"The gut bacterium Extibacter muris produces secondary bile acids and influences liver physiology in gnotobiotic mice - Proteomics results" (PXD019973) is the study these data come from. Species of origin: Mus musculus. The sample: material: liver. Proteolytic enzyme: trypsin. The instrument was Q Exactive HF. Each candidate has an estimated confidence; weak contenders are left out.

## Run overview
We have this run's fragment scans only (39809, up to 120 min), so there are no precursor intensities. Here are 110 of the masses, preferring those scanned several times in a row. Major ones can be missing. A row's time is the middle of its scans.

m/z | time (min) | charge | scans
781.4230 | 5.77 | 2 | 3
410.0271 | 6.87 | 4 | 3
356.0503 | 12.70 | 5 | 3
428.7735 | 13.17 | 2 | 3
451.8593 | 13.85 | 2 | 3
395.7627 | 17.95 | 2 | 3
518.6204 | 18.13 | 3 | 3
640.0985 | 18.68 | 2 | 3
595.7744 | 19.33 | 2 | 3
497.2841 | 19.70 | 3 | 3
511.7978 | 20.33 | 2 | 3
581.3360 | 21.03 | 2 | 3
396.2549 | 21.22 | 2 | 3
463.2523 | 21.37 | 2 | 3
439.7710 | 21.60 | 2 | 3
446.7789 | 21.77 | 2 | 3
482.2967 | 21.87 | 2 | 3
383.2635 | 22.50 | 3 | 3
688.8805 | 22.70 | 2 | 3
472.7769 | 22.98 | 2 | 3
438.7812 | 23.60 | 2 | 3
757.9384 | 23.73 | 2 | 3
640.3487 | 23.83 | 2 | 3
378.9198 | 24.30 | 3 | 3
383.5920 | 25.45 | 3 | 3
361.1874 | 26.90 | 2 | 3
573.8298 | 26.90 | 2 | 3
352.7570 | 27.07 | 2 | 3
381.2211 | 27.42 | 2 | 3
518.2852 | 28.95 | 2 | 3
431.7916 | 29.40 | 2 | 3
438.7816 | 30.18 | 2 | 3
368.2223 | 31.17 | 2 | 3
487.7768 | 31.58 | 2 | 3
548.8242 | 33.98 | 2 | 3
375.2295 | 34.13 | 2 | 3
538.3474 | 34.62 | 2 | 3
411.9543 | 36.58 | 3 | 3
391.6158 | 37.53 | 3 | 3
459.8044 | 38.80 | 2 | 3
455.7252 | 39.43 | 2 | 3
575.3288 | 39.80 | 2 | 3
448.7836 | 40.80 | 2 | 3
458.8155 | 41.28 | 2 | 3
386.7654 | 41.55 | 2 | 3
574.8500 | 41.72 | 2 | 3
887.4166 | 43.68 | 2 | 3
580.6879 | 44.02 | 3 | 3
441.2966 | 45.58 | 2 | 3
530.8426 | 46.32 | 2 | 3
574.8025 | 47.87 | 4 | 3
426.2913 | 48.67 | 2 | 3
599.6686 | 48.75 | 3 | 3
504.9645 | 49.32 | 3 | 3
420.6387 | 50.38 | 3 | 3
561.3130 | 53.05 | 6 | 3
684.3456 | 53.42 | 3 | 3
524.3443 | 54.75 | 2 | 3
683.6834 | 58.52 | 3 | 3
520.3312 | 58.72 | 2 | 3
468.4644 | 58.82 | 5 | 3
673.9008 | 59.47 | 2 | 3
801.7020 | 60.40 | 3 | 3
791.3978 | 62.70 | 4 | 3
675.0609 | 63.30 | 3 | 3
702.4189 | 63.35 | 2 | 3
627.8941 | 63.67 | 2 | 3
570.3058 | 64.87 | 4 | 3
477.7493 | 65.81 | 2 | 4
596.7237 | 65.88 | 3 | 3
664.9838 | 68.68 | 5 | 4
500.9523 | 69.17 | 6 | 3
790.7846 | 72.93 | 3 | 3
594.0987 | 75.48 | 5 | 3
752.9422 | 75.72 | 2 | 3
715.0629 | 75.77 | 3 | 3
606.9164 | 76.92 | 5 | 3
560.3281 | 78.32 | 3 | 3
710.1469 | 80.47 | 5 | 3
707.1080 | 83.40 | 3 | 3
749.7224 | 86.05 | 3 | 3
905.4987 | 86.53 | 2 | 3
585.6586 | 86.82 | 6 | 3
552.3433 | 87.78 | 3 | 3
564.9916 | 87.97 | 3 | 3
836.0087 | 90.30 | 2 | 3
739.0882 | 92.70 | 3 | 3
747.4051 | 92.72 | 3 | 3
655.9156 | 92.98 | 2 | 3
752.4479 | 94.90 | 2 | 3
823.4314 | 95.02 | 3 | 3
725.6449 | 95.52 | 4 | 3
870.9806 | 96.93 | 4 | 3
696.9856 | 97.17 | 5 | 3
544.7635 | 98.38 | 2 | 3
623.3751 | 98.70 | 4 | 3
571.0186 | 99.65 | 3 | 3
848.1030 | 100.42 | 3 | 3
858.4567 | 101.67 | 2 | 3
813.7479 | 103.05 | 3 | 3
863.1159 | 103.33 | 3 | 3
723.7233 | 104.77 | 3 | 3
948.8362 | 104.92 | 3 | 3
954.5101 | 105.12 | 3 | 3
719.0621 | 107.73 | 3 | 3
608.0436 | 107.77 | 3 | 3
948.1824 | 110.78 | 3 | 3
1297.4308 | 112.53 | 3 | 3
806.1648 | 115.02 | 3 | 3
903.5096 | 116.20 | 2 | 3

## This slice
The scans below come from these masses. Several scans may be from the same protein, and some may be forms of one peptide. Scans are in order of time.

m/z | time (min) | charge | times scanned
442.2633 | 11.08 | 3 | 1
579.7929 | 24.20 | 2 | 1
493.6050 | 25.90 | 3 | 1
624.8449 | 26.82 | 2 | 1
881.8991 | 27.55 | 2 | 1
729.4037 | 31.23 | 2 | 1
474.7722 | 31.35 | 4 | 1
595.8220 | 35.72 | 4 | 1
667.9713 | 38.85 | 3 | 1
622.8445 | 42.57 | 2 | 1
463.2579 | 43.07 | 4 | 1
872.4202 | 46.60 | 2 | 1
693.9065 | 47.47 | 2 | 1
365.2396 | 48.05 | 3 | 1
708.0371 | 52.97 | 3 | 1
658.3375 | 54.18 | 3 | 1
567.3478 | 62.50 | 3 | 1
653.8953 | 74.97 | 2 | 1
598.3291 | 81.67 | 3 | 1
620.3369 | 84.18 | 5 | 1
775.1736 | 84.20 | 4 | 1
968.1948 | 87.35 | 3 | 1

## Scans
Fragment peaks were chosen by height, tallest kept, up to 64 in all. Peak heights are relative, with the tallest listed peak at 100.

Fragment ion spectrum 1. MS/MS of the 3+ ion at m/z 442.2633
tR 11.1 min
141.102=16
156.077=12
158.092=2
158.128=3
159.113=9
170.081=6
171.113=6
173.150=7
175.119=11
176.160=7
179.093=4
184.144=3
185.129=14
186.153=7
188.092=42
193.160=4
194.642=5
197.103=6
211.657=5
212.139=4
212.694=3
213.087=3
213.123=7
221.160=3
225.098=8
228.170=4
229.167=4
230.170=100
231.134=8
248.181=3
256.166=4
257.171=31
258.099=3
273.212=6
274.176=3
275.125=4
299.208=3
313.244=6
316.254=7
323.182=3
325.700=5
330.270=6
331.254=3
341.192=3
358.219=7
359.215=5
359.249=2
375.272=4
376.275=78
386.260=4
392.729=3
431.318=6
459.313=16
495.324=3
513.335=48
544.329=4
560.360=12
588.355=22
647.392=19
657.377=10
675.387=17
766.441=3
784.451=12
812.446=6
Candidate: K[+229.1629]TESHHK[+229.1629]
Confidence: fair
Not ruled out: none in contention
Explained peaks: 376.275 -> y1+ | 513.335 -> y2+ | 257.171 -> y2++ | 325.700 -> y3++ | 459.313 -> b2+ | 588.355 -> b3+ | 675.387 -> b4+ | 812.446 -> b5+ | 359.249 -> y1-NH3+ | 495.324 -> y2-H2O+ | 657.377 -> b4-H2O+ | 330.270 -> a1+ | 431.318 -> a2+ | 560.360 -> a3+ | 647.392 -> a4+ | 784.451 -> a5+ | 230.170 -> tag ion

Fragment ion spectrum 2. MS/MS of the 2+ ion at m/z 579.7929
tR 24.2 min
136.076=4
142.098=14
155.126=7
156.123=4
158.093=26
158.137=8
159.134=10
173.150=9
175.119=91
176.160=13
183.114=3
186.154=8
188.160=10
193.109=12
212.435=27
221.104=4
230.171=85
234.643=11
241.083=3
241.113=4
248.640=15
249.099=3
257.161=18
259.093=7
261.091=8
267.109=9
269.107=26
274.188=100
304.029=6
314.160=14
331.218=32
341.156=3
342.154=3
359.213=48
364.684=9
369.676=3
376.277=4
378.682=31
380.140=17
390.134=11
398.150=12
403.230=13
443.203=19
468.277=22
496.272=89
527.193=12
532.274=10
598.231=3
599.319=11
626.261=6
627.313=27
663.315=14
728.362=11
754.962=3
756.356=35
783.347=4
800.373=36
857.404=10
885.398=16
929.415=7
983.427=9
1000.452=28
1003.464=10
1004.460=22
Candidate: [+229.1629]-EHMEEVR
Confidence: firm
Not ruled out: none in contention
Explained peaks: 175.119 -> y1+ | 274.188 -> y2+ | 403.230 -> y3+ | 532.274 -> y4+ | 663.315 -> y5+ | 800.373 -> y6+ | 359.213 -> b1+ | 496.272 -> b2+ | 627.313 -> b3+ | 756.356 -> b4+ | 378.682 -> b4++ | 885.398 -> b5+ | 443.203 -> b5++ | 158.093 -> y1-NH3+ | 257.161 -> y2-NH3+ | 783.347 -> y6-NH3+ | 369.676 -> b4-H2O++ | 331.218 -> a1+ | 468.277 -> a2+ | 599.319 -> a3+ | 728.362 -> a4+ | 857.404 -> a5+ | 241.083 -> internal EE-H2O | 241.113 -> internal HM-CO | 259.093 -> internal EE | 261.091 -> internal ME | 269.107 -> internal HM | 380.140 -> internal HME-H2O | 390.134 -> internal MEE | 398.150 -> internal HME | 527.193 -> internal HMEE | 230.171 -> tag ion

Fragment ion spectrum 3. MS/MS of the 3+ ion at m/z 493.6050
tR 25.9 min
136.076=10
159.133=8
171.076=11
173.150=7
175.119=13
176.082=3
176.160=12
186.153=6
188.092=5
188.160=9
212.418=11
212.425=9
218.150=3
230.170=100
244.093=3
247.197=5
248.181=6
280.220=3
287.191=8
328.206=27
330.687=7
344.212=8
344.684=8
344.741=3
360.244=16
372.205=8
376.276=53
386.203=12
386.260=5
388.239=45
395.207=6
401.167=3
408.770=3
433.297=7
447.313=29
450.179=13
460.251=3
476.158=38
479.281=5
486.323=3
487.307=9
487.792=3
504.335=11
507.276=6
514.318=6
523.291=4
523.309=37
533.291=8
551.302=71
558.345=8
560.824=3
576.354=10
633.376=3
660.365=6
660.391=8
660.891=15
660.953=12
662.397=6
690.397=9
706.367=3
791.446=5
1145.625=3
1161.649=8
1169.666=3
Candidate: [+229.1629]-GTYHTNEAK[+229.1629]
Confidence: firm
Not ruled out: none in contention
Explained peaks: 376.276 -> y1+ | 447.313 -> y2+ | 576.354 -> y3+ | 690.397 -> y4+ | 791.446 -> y5+ | 287.191 -> b1+ | 388.239 -> b2+ | 551.302 -> b3+ | 344.684 -> b4++ | 395.207 -> b5++ | 558.345 -> y3-H2O+ | 533.291 -> b3-H2O+ | 386.203 -> b5-H2O++ | 360.244 -> a2+ | 523.309 -> a3+ | 244.093 -> internal NE | 136.076 -> immonium Y | 230.170 -> tag ion

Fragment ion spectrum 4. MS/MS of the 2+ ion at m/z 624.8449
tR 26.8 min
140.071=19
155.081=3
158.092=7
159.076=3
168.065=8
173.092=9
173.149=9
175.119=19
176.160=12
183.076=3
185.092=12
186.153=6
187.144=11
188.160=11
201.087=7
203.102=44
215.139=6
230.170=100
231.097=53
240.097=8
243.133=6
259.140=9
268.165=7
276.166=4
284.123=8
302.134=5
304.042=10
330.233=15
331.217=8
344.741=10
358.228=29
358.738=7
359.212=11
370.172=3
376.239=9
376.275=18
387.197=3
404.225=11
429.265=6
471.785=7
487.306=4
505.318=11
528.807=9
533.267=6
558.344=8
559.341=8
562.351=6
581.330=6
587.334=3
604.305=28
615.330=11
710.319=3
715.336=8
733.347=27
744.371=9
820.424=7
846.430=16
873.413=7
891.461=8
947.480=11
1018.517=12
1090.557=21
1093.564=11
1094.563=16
Candidate: [+229.1629]-QAGEEEK[+229.1629]
Confidence: firm
Not ruled out: none in contention
Explained peaks: 376.275 -> y1+ | 505.318 -> y2+ | 820.424 -> y5+ | 891.461 -> y6+ | 358.228 -> b1+ | 429.265 -> b2+ | 615.330 -> b4+ | 744.371 -> b5+ | 873.413 -> b6+ | 487.306 -> y2-H2O+ | 330.233 -> a1+ | 587.334 -> a4+ | 230.170 -> tag ion

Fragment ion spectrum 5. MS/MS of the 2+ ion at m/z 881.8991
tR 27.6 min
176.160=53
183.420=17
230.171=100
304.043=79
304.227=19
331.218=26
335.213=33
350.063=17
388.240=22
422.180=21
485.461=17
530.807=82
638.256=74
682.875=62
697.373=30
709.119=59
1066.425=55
Candidate: [+229.1629]-TGPPDGQQDSEC[+57.0215]SR
Confidence: good
Not ruled out: none in contention
Explained peaks: 422.180 -> y3+ | 638.256 -> y5+ | 1066.425 -> y9+ | 331.218 -> b1+ | 388.240 -> b2+ | 697.373 -> b5+ | 230.171 -> tag ion

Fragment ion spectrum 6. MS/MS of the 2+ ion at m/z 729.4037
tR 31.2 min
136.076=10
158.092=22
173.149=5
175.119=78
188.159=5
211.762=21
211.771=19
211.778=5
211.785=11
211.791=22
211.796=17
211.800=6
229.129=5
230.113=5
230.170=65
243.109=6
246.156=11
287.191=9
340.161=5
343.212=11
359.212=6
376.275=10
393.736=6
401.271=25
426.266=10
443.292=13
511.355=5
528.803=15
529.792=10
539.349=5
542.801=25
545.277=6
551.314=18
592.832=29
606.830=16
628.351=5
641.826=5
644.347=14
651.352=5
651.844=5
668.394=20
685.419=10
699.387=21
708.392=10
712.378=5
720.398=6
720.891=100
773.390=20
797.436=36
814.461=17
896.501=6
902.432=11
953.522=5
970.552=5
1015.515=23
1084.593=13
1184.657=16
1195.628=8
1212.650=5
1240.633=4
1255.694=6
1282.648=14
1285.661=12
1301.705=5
Candidate: [+229.1629]-GRLEEVGNQAR
Confidence: firm
Not ruled out: none in contention
Explained peaks: 175.119 -> y1+ | 246.156 -> y2+ | 545.277 -> y5+ | 644.347 -> y6+ | 773.390 -> y7+ | 902.432 -> y8+ | 1015.515 -> y9+ | 287.191 -> b1+ | 443.292 -> b2+ | 685.419 -> b4+ | 814.461 -> b5+ | 970.552 -> b7+ | 1084.593 -> b8+ | 542.801 -> b8++ | 1212.650 -> b9+ | 606.830 -> b9++ | 158.092 -> y1-NH3+ | 229.129 -> y2-NH3+ | 426.266 -> b2-NH3+ | 539.349 -> b3-NH3+ | 668.394 -> b4-NH3+ | 797.436 -> b5-NH3+ | 896.501 -> b6-NH3+ | 953.522 -> b7-NH3+ | 1195.628 -> b9-NH3+ | 1184.657 -> a9+ | 720.398 -> p-H2O++ | 720.891 -> p-NH3++ | 243.109 -> internal NQ | 230.170 -> tag ion

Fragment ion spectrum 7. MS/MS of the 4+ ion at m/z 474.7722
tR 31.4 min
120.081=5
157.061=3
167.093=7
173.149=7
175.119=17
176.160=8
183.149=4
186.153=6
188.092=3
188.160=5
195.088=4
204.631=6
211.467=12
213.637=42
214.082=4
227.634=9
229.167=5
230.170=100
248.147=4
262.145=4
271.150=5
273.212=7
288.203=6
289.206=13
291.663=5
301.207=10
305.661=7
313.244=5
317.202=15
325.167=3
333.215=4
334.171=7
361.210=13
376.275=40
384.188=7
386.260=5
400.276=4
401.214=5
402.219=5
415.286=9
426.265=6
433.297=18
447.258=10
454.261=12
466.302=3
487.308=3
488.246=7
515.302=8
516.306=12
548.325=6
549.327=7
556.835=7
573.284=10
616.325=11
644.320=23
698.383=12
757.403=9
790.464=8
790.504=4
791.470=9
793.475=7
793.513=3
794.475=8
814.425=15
Candidate: [+229.1629]-SHSSGVGK[+229.1629]PLSPER
Confidence: firm
Not ruled out: none in contention
Explained peaks: 175.119 -> y1+ | 401.214 -> y3+ | 488.246 -> y4+ | 698.383 -> y6+ | 556.835 -> y8++ | 317.202 -> b1+ | 454.261 -> b2+ | 227.634 -> b2++ | 271.150 -> b3++ | 384.188 -> y3-NH3+ | 548.325 -> y8-NH3++ | 262.145 -> b3-H2O++ | 305.661 -> b4-H2O++ | 334.171 -> b5-H2O++ | 289.206 -> a1+ | 426.265 -> a2+ | 230.170 -> tag ion

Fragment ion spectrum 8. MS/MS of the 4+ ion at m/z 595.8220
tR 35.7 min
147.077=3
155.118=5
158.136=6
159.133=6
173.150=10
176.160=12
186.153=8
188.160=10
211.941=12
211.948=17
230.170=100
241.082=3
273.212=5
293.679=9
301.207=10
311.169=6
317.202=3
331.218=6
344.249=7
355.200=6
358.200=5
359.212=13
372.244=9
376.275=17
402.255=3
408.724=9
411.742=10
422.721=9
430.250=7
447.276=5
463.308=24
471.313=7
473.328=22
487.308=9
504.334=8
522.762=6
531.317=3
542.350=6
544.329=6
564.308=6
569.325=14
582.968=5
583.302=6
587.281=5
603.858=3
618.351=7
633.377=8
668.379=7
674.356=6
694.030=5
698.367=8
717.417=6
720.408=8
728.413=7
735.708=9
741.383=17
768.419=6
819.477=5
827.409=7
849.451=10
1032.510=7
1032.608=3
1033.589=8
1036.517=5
Candidate: not identified

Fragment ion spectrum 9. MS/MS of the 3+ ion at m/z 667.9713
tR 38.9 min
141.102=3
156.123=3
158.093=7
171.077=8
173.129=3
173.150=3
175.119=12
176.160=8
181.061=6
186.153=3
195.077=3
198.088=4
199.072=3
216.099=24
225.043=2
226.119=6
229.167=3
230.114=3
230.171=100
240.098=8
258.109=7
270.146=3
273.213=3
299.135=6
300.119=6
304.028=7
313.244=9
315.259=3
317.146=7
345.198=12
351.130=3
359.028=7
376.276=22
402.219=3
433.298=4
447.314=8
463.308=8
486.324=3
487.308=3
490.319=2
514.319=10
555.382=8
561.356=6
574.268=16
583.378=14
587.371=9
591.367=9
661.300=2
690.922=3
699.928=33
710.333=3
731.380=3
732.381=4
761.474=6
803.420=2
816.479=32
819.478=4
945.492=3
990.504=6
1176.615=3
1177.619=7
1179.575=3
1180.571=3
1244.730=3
Candidate: not identified

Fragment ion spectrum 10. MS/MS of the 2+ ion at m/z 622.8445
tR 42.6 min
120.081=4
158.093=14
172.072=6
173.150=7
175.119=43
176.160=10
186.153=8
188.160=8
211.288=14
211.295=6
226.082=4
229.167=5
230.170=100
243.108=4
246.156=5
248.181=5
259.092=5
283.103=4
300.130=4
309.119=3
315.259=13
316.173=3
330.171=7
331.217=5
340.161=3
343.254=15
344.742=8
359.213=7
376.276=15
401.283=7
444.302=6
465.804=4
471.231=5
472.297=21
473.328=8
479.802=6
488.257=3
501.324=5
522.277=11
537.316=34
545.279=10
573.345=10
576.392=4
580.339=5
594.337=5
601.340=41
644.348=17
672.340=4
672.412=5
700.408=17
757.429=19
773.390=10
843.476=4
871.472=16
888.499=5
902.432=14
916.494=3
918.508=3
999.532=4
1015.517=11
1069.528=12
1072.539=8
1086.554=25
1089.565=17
Compared with scan 6, this peptide measures about 213.12 Da lighter. The peaks in common include scan 6's y1+, y2+, y5+, y6+, y7+ and y8+. Shifted by that mass: scan 6's b4+ to 472.297 (b2+ here), b5+ to 601.340 (b3+ here), b7+ to 757.429 (b5+ here), b8+ to 871.472 (b6+ here), b9+ to 999.532 (b7+ here).
Candidate: [+229.1629]-LEEVGNQAR
Confidence: firm
Not ruled out: none in contention
Explained peaks: 175.119 -> y1+ | 246.156 -> y2+ | 488.257 -> y4+ | 545.279 -> y5+ | 644.348 -> y6+ | 773.390 -> y7+ | 902.432 -> y8+ | 343.254 -> b1+ | 472.297 -> b2+ | 601.340 -> b3+ | 700.408 -> b4+ | 757.429 -> b5+ | 871.472 -> b6+ | 999.532 -> b7+ | 158.093 -> y1-NH3+ | 471.231 -> y4-NH3+ | 315.259 -> a1+ | 444.302 -> a2+ | 573.345 -> a3+ | 672.412 -> a4+ | 843.476 -> a6+ | 300.130 -> internal GNQ | 230.170 -> tag ion

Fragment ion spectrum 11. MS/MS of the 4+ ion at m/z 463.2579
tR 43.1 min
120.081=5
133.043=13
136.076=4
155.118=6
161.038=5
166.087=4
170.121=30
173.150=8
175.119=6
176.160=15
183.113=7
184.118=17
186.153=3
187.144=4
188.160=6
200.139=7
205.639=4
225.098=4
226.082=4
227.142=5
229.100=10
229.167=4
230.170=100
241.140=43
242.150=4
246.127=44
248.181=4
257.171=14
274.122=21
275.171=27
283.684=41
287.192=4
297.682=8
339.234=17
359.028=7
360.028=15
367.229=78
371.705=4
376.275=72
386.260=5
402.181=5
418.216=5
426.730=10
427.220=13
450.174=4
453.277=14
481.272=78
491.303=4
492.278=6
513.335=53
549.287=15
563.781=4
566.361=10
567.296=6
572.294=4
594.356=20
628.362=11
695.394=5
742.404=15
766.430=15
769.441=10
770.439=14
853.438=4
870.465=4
Candidate: [+229.1629]-HNIIC[+57.0215]LQNDHK[+229.1629]
Confidence: firm
Not ruled out: none in contention
Explained peaks: 376.275 -> y1+ | 513.335 -> y2+ | 257.171 -> y2++ | 628.362 -> y3+ | 742.404 -> y4+ | 371.705 -> y4++ | 870.465 -> y5+ | 492.278 -> y6++ | 572.294 -> y7++ | 367.229 -> b1+ | 184.118 -> b1++ | 481.272 -> b2+ | 241.140 -> b2++ | 594.356 -> b3+ | 297.682 -> b3++ | 853.438 -> y5-NH3+ | 426.730 -> y5-H2O++ | 427.220 -> y5-NH3++ | 563.781 -> y7-NH3++ | 339.234 -> a1+ | 453.277 -> a2+ | 566.361 -> a3+ | 242.150 -> internal LQ | 246.127 -> internal IC[+57.0215]-CO | 274.122 -> internal IC[+57.0215] | 402.181 -> internal C[+57.0215]LQ | 133.043 -> immonium C(cam) | 230.170 -> tag ion

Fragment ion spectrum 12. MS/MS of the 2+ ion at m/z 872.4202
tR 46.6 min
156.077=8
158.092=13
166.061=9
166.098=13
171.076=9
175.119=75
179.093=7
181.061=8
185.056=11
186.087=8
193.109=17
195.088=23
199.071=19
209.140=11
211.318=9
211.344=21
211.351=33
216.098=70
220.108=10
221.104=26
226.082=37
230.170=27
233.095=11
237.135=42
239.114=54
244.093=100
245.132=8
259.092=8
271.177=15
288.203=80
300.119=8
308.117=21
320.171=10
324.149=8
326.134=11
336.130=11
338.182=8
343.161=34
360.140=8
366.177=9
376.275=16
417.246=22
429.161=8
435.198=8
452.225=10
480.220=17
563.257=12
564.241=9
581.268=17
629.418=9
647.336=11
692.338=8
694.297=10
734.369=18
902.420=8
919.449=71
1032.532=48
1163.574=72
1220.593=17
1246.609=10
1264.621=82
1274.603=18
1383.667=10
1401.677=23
Candidate: NEVHTMLGQSTEEIR
Confidence: firm
Not ruled out: none in contention
Explained peaks: 175.119 -> y1+ | 288.203 -> y2+ | 417.246 -> y3+ | 647.336 -> y5+ | 734.369 -> y6+ | 919.449 -> y8+ | 1032.532 -> y9+ | 1163.574 -> y10+ | 1264.621 -> y11+ | 1401.677 -> y12+ | 244.093 -> b2+ | 343.161 -> b3+ | 480.220 -> b4+ | 581.268 -> b5+ | 158.092 -> y1-NH3+ | 271.177 -> y2-NH3+ | 902.420 -> y8-NH3+ | 1246.609 -> y11-H2O+ | 1383.667 -> y12-H2O+ | 692.338 -> y12-H2O++ | 226.082 -> b2-H2O+ | 326.134 -> b3-NH3+ | 563.257 -> b5-H2O+ | 564.241 -> b5-NH3+ | 694.297 -> b6-H2O+ | 216.098 -> a2+ | 452.225 -> a4+ | 186.087 -> internal GQ | 209.140 -> internal VH-CO | 221.104 -> internal HT-H2O | 233.095 -> internal TM | 237.135 -> internal VH | 239.114 -> internal HT | 245.132 -> internal ML | 259.092 -> internal EE | 320.171 -> internal VHT-H2O | 338.182 -> internal VHT | 360.140 -> internal TEE | 366.177 -> internal EVH

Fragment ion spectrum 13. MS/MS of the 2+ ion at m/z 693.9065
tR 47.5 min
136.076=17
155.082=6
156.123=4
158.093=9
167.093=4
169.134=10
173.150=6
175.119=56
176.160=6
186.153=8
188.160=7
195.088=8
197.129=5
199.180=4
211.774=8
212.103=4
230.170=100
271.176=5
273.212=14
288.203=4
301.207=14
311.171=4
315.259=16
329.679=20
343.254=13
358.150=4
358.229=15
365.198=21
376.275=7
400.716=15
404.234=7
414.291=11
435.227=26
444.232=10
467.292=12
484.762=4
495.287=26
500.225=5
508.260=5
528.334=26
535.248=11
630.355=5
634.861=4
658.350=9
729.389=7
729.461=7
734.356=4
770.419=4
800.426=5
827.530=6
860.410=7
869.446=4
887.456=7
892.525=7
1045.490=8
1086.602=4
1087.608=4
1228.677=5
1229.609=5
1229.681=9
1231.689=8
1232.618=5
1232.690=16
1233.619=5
Candidate: [+229.1629]-AGHYAASVIIR
Confidence: firm
Not ruled out: none in contention
Explained peaks: 175.119 -> y1+ | 288.203 -> y2+ | 729.461 -> y7+ | 892.525 -> y8+ | 1086.602 -> y10+ | 301.207 -> b1+ | 358.229 -> b2+ | 495.287 -> b3+ | 658.350 -> b4+ | 729.389 -> b5+ | 365.198 -> b5++ | 800.426 -> b6+ | 400.716 -> b6++ | 887.456 -> b7+ | 444.232 -> b7++ | 158.093 -> y1-NH3+ | 271.176 -> y2-NH3+ | 869.446 -> b7-H2O+ | 435.227 -> b7-H2O++ | 484.762 -> b8-H2O++ | 273.212 -> a1+ | 467.292 -> a3+ | 630.355 -> a4+ | 167.093 -> internal GH-CO | 195.088 -> internal GH | 358.150 -> internal GHY | 136.076 -> immonium Y | 230.170 -> tag ion | 1087.608 -> y10+ 13C

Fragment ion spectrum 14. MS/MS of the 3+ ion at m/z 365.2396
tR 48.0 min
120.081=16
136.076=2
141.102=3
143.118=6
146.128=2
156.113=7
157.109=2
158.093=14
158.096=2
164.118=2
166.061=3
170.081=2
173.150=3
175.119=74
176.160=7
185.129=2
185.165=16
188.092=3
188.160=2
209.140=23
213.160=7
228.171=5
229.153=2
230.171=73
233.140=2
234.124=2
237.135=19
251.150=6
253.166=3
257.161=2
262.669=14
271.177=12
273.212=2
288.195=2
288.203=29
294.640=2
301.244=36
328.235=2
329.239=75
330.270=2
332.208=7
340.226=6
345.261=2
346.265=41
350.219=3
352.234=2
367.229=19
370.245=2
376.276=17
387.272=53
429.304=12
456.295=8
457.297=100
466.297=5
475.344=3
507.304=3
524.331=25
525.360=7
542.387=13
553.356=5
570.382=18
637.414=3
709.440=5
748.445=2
Candidate: [+229.1629]-VQLHVLR
Confidence: firm
Not ruled out: none in contention
Explained peaks: 175.119 -> y1+ | 288.203 -> y2+ | 387.272 -> y3+ | 524.331 -> y4+ | 262.669 -> y4++ | 637.414 -> y5+ | 329.239 -> b1+ | 457.297 -> b2+ | 570.382 -> b3+ | 157.109 -> y1-H2O+ | 158.093 -> y1-NH3+ | 271.177 -> y2-NH3+ | 370.245 -> y3-NH3+ | 507.304 -> y4-NH3+ | 748.445 -> y6-NH3+ | 553.356 -> b3-NH3+ | 301.244 -> a1+ | 429.304 -> a2+ | 542.387 -> a3+ | 185.165 -> internal VL-CO | 209.140 -> internal HV-CO | 213.160 -> internal VL | 237.135 -> internal HV | 251.150 -> internal LH | 350.219 -> internal LHV | 230.171 -> tag ion

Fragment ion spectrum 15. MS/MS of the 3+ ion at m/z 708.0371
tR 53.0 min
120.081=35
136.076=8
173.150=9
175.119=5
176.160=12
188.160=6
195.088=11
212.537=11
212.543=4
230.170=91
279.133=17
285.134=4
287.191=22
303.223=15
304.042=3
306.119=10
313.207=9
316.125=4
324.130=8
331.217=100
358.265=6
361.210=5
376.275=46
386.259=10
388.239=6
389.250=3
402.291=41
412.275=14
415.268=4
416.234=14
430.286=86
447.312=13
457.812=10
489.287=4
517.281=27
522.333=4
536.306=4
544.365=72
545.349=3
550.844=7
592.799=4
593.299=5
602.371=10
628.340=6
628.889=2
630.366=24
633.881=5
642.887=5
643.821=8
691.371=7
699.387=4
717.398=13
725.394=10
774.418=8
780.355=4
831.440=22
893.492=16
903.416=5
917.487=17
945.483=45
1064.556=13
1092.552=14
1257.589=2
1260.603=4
Candidate: [+229.1629]-GETISGGNFHGEYPAK[+229.1629]
Confidence: firm
Not ruled out: none in contention
Explained peaks: 376.275 -> y1+ | 447.312 -> y2+ | 544.365 -> y3+ | 893.492 -> y6+ | 287.191 -> b1+ | 416.234 -> b2+ | 517.281 -> b3+ | 630.366 -> b4+ | 717.398 -> b5+ | 774.418 -> b6+ | 831.440 -> b7+ | 945.483 -> b8+ | 1092.552 -> b9+ | 643.821 -> b11++ | 358.265 -> y1-H2O+ | 430.286 -> y2-NH3+ | 699.387 -> b5-H2O+ | 388.239 -> a2+ | 489.287 -> a3+ | 602.371 -> a4+ | 917.487 -> a8+ | 1064.556 -> a9+ | 195.088 -> internal HG | 285.134 -> internal FH | 306.119 -> internal HGE-H2O | 316.125 -> internal SGGN | 324.130 -> internal HGE | 120.081 -> immonium F | 136.076 -> immonium Y | 230.170 -> tag ion

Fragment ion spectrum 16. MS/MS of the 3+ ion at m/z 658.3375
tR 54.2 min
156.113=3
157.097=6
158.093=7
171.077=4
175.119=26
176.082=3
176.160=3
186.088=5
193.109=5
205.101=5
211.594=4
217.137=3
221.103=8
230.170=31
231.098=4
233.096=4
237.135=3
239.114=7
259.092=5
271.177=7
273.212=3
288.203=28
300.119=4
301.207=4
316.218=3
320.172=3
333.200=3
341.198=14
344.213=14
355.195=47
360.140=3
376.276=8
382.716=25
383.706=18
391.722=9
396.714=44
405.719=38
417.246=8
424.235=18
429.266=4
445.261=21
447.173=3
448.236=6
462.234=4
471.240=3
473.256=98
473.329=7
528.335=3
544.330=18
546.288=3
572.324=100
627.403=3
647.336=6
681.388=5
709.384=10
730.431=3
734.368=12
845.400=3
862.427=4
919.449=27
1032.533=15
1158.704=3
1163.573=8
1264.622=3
Relative to scan 12, the neutral mass is about 229.16 Da heavier. The peaks in common include that scan's y2+, y3+, y5+, y6+, y8+, y9+, y10+ and y11+. Shifted by that mass: that scan's b2+ to 473.256, b3+ to 572.324, b4+ to 709.384.
Candidate: [+229.1629]-NEVHTMLGQSTEEIR
Confidence: firm
Not ruled out: none in contention
Explained peaks: 175.119 -> y1+ | 288.203 -> y2+ | 417.246 -> y3+ | 546.288 -> y4+ | 647.336 -> y5+ | 734.368 -> y6+ | 862.427 -> y7+ | 919.449 -> y8+ | 1032.533 -> y9+ | 1163.573 -> y10+ | 1264.622 -> y11+ | 344.213 -> b1+ | 473.256 -> b2+ | 572.324 -> b3+ | 709.384 -> b4+ | 355.195 -> b4++ | 405.719 -> b5++ | 471.240 -> b6++ | 158.093 -> y1-NH3+ | 271.177 -> y2-NH3+ | 845.400 -> y7-NH3+ | 396.714 -> b5-H2O++ | 462.234 -> b6-H2O++ | 316.218 -> a1+ | 445.261 -> a2+ | 544.330 -> a3+ | 681.388 -> a4+ | 186.088 -> internal GQ | 205.101 -> internal TM-CO | 221.103 -> internal HT-H2O | 231.098 -> internal TE | 233.096 -> internal TM | 237.135 -> internal VH | 239.114 -> internal HT | 259.092 -> internal EE | 360.140 -> internal TEE | 447.173 -> internal STEE | 230.170 -> tag ion

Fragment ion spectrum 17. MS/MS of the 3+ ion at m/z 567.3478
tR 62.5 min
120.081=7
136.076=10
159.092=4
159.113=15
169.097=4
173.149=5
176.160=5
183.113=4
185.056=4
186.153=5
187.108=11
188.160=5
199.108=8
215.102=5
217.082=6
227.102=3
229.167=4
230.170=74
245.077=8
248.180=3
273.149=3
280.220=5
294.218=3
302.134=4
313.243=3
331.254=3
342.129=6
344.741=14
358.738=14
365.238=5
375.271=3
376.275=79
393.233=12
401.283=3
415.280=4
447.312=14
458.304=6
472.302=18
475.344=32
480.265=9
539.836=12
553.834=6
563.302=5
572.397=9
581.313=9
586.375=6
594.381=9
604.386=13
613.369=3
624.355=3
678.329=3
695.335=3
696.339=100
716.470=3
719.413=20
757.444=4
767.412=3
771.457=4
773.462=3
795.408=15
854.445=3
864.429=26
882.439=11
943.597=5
Candidate: [+229.1629]-K[+229.1629]ELNYFAK[+229.1629]
Confidence: firm
Not ruled out: none in contention
Explained peaks: 376.275 -> y1+ | 447.312 -> y2+ | 594.381 -> y3+ | 757.444 -> y4+ | 294.218 -> b1++ | 716.470 -> b2+ | 358.738 -> b2++ | 415.280 -> b3++ | 943.597 -> b4+ | 472.302 -> b4++ | 553.834 -> b5++ | 120.081 -> immonium F | 136.076 -> immonium Y | 230.170 -> tag ion
Probably co-isolated: [+229.1629]-YSTDVSVDEVK[+229.1629] (3+, m/z 567.31): 475.344 -> y2+ | 480.265 -> b2+ | 581.313 -> b3+ | 604.386 -> y3+ | 696.339 -> b4+ | 719.413 -> y4+ | 795.408 -> b5+ | 882.439 -> b6+

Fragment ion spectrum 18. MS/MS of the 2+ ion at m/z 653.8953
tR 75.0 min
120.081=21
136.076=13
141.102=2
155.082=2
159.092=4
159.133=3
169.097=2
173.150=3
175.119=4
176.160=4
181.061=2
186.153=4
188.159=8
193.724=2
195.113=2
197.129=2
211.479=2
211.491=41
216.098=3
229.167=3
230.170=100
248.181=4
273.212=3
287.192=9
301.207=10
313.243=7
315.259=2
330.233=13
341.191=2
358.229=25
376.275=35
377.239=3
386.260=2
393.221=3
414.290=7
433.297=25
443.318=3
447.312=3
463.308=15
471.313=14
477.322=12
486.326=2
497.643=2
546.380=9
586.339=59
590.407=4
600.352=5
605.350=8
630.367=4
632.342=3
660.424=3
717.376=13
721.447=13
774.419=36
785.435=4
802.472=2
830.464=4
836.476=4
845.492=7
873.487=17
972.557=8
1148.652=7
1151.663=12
Candidate: [+229.1629]-GALDMLTK[+229.1629]
Confidence: firm
Not ruled out: none in contention
Explained peaks: 376.275 -> y1+ | 477.322 -> y2+ | 590.407 -> y3+ | 721.447 -> y4+ | 836.476 -> y5+ | 287.192 -> b1+ | 358.229 -> b2+ | 471.313 -> b3+ | 586.339 -> b4+ | 717.376 -> b5+ | 830.464 -> b6+ | 330.233 -> a2+ | 443.318 -> a3+ | 802.472 -> a6+ | 230.170 -> tag ion

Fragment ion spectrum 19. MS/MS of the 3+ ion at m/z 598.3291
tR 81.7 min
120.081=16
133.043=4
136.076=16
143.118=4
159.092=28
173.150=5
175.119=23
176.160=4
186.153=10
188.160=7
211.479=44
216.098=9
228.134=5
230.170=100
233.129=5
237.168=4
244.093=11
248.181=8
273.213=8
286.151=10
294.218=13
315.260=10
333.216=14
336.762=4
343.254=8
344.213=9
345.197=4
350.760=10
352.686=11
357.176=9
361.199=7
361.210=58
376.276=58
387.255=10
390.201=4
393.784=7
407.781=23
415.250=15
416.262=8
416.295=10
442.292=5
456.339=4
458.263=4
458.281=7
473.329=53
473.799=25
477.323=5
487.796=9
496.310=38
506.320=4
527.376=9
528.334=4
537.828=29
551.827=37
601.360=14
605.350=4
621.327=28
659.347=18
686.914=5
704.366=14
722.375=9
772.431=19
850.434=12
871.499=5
Candidate: [+229.1629]-MPYTQAVINEIQR as its M+1 isotope
Confidence: firm
Not ruled out: none in contention
Explained peaks: 175.119 -> y1+ | 416.262 -> y3+ | 659.347 -> y5+ | 772.431 -> y6+ | 871.499 -> y7+ | 361.210 -> b1+ | 458.263 -> b2+ | 621.327 -> b3+ | 722.375 -> b4+ | 850.434 -> b5+ | 286.151 -> y2-NH3+ | 704.366 -> b4-H2O+ | 333.216 -> a1+ | 357.176 -> internal INE | 136.076 -> immonium Y | 230.170 -> tag ion

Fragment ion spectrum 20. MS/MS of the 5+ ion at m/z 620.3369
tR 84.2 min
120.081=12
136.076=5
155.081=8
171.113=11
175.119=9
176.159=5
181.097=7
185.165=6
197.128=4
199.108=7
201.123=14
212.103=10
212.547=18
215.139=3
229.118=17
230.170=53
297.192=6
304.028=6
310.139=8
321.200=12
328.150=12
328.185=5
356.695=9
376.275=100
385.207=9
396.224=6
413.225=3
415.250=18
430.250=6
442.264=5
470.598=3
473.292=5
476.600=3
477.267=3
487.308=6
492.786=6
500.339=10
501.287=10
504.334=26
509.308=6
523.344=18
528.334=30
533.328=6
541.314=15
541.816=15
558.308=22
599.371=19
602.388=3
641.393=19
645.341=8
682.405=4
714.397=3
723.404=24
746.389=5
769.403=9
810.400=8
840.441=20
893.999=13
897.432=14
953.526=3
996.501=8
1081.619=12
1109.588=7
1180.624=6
Candidate: [+229.1629]-EAAGPGGALVELTPTPGGLALVSPYHTHR
Confidence: good
Not ruled out: none in contention
Explained peaks: 175.119 -> y1+ | 413.225 -> y3+ | 810.400 -> y6+ | 897.432 -> y7+ | 996.501 -> y8+ | 1109.588 -> y9+ | 1180.624 -> y10+ | 430.250 -> b2+ | 501.287 -> b3+ | 558.308 -> b4+ | 769.403 -> b7+ | 840.441 -> b8+ | 953.526 -> b9+ | 473.292 -> a3+ | 136.076 -> immonium Y | 230.170 -> tag ion

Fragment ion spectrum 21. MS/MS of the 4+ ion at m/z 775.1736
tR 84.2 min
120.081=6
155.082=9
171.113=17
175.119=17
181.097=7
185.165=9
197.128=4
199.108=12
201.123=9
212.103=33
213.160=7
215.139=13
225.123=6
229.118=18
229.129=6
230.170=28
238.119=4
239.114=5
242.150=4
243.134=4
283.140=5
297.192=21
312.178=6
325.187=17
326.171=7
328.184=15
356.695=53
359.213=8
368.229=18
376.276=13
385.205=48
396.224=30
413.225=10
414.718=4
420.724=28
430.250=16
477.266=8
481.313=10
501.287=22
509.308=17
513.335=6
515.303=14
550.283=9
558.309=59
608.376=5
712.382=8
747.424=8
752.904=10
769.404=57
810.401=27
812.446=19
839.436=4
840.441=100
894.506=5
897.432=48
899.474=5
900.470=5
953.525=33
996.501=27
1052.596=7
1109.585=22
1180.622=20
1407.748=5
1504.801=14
The same neutral mass as scan 20, at another charge and at about the same time. Recurring here: scan 20's b9+, y1+, y3+, y6+, y7+, y8+, y9+ and y10+.
Candidate: [+229.1629]-EAAGPGGALVELTPTPGGLALVSPYHTHR
Confidence: firm
Not ruled out: none in contention
Explained peaks: 175.119 -> y1+ | 312.178 -> y2+ | 413.225 -> y3+ | 550.283 -> y4+ | 810.401 -> y6+ | 897.432 -> y7+ | 996.501 -> y8+ | 1109.585 -> y9+ | 1180.622 -> y10+ | 1407.748 -> y13+ | 1504.801 -> y14+ | 752.904 -> y14++ | 359.213 -> b1+ | 430.250 -> b2+ | 501.287 -> b3+ | 558.309 -> b4+ | 712.382 -> b6+ | 769.404 -> b7+ | 840.441 -> b8+ | 953.525 -> b9+ | 1052.596 -> b10+ | 812.446 -> a8+ | 155.082 -> internal GP | 171.113 -> internal GL | 181.097 -> internal TP-H2O | 185.165 -> internal LV-CO | 197.128 -> internal LT-H2O | 199.108 -> internal TP | 201.123 -> internal VE-CO | 212.103 -> internal GPG | 213.160 -> internal LV | 215.139 -> internal LT | 225.123 -> internal EL-H2O | 229.118 -> internal VE | 239.114 -> internal HT | 242.150 -> internal GAL | 243.134 -> internal EL | 283.140 -> internal AGPG | 325.187 -> internal PGGL | 396.224 -> internal PGGAL | 509.308 -> internal PGGLAL | 230.170 -> tag ion

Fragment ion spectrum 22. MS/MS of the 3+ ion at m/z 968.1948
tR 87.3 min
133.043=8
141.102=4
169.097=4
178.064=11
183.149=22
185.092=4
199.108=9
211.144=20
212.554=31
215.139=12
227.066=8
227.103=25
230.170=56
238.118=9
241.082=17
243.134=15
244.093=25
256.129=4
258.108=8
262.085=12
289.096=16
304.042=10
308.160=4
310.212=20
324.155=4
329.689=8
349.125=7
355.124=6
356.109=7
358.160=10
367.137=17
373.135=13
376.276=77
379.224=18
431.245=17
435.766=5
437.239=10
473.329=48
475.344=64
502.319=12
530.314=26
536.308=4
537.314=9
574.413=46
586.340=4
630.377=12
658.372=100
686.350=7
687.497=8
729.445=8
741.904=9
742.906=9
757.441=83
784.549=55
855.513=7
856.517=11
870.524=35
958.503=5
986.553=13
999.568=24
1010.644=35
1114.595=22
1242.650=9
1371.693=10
Candidate: [+229.1629]-LEADVSGRPPPTMEWTK[+229.1629]DGK[+229.1629] as its M+1 isotope
Confidence: speculative
Not ruled out: [+229.1629]-RIISGGGEGEVRVWQVGC[+57.0215]QTQK[+229.1629], speculative
Explained peaks (first sequence): 376.276 -> y1+ | 658.372 -> b4+ | 757.441 -> b5+ | 530.314 -> y3-H2O+ | 230.170 -> tag ion

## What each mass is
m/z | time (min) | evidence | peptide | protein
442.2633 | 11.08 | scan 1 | K[+229.1629]TESHHK[+229.1629] (uncertain) | Hist2h2aa1 (or a close relative), if the peptide is right
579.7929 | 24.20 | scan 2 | [+229.1629]-EHMEEVR | Apoe
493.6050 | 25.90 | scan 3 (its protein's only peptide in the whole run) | [+229.1629]-GTYHTNEAK[+229.1629] | Gypc (or a close relative) (rests on one peptide)
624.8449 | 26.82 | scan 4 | [+229.1629]-QAGEEEK[+229.1629] | Abcf1 (or a close relative)
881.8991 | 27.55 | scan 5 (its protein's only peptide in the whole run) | [+229.1629]-TGPPDGQQDSEC[+57.0215]SR | Txlng (rests on one peptide)
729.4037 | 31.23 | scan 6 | [+229.1629]-GRLEEVGNQAR | Apoe
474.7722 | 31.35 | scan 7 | [+229.1629]-SHSSGVGK[+229.1629]PLSPER | Hal
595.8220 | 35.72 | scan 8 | unassigned | -
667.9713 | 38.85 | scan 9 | unassigned | -
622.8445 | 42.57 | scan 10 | [+229.1629]-LEEVGNQAR | Apoe
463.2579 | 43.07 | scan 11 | [+229.1629]-HNIIC[+57.0215]LQNDHK[+229.1629] | Psmd9
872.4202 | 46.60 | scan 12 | NEVHTMLGQSTEEIR | Apoe
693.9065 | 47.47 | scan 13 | [+229.1629]-AGHYAASVIIR | Adk
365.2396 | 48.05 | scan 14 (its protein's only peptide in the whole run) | [+229.1629]-VQLHVLR | Pm20d1 (rests on one peptide)
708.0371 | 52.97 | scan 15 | [+229.1629]-GETISGGNFHGEYPAK[+229.1629] | Hal
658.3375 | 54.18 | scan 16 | [+229.1629]-NEVHTMLGQSTEEIR | Apoe
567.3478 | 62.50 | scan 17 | [+229.1629]-K[+229.1629]ELNYFAK[+229.1629] | Pgk1
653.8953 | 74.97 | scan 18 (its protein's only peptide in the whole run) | [+229.1629]-GALDMLTK[+229.1629] | Dcxr (rests on one peptide)
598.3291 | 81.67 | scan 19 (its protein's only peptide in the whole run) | [+229.1629]-MPYTQAVINEIQR as its M+1 isotope | Cyp2a12 (rests on one peptide)
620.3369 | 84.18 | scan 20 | [+229.1629]-EAAGPGGALVELTPTPGGLALVSPYHTHR | Uncharacterized protein C1orf50 homolog (Q5EBG8)
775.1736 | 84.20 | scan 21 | [+229.1629]-EAAGPGGALVELTPTPGGLALVSPYHTHR | Uncharacterized protein C1orf50 homolog (Q5EBG8)
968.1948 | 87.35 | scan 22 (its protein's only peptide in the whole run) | [+229.1629]-LEADVSGRPPPTMEWTK[+229.1629]DGK[+229.1629] as its M+1 isotope (only a guess) | Ttn, if the peptide is right (rests on one peptide)

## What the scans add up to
- Scans 2, 6, 10, 12 and 16: 4 peptides of Apolipoprotein E (Apoe, P08226). These scans cover residues 130-144, 226-236 and 244-250 of its 311 residues.
- Scans 7 and 15: 2 peptides of Histidine ammonia-lyase (Hal, P35492). These scans cover residues 193-206 and 436-451 of its 657 residues.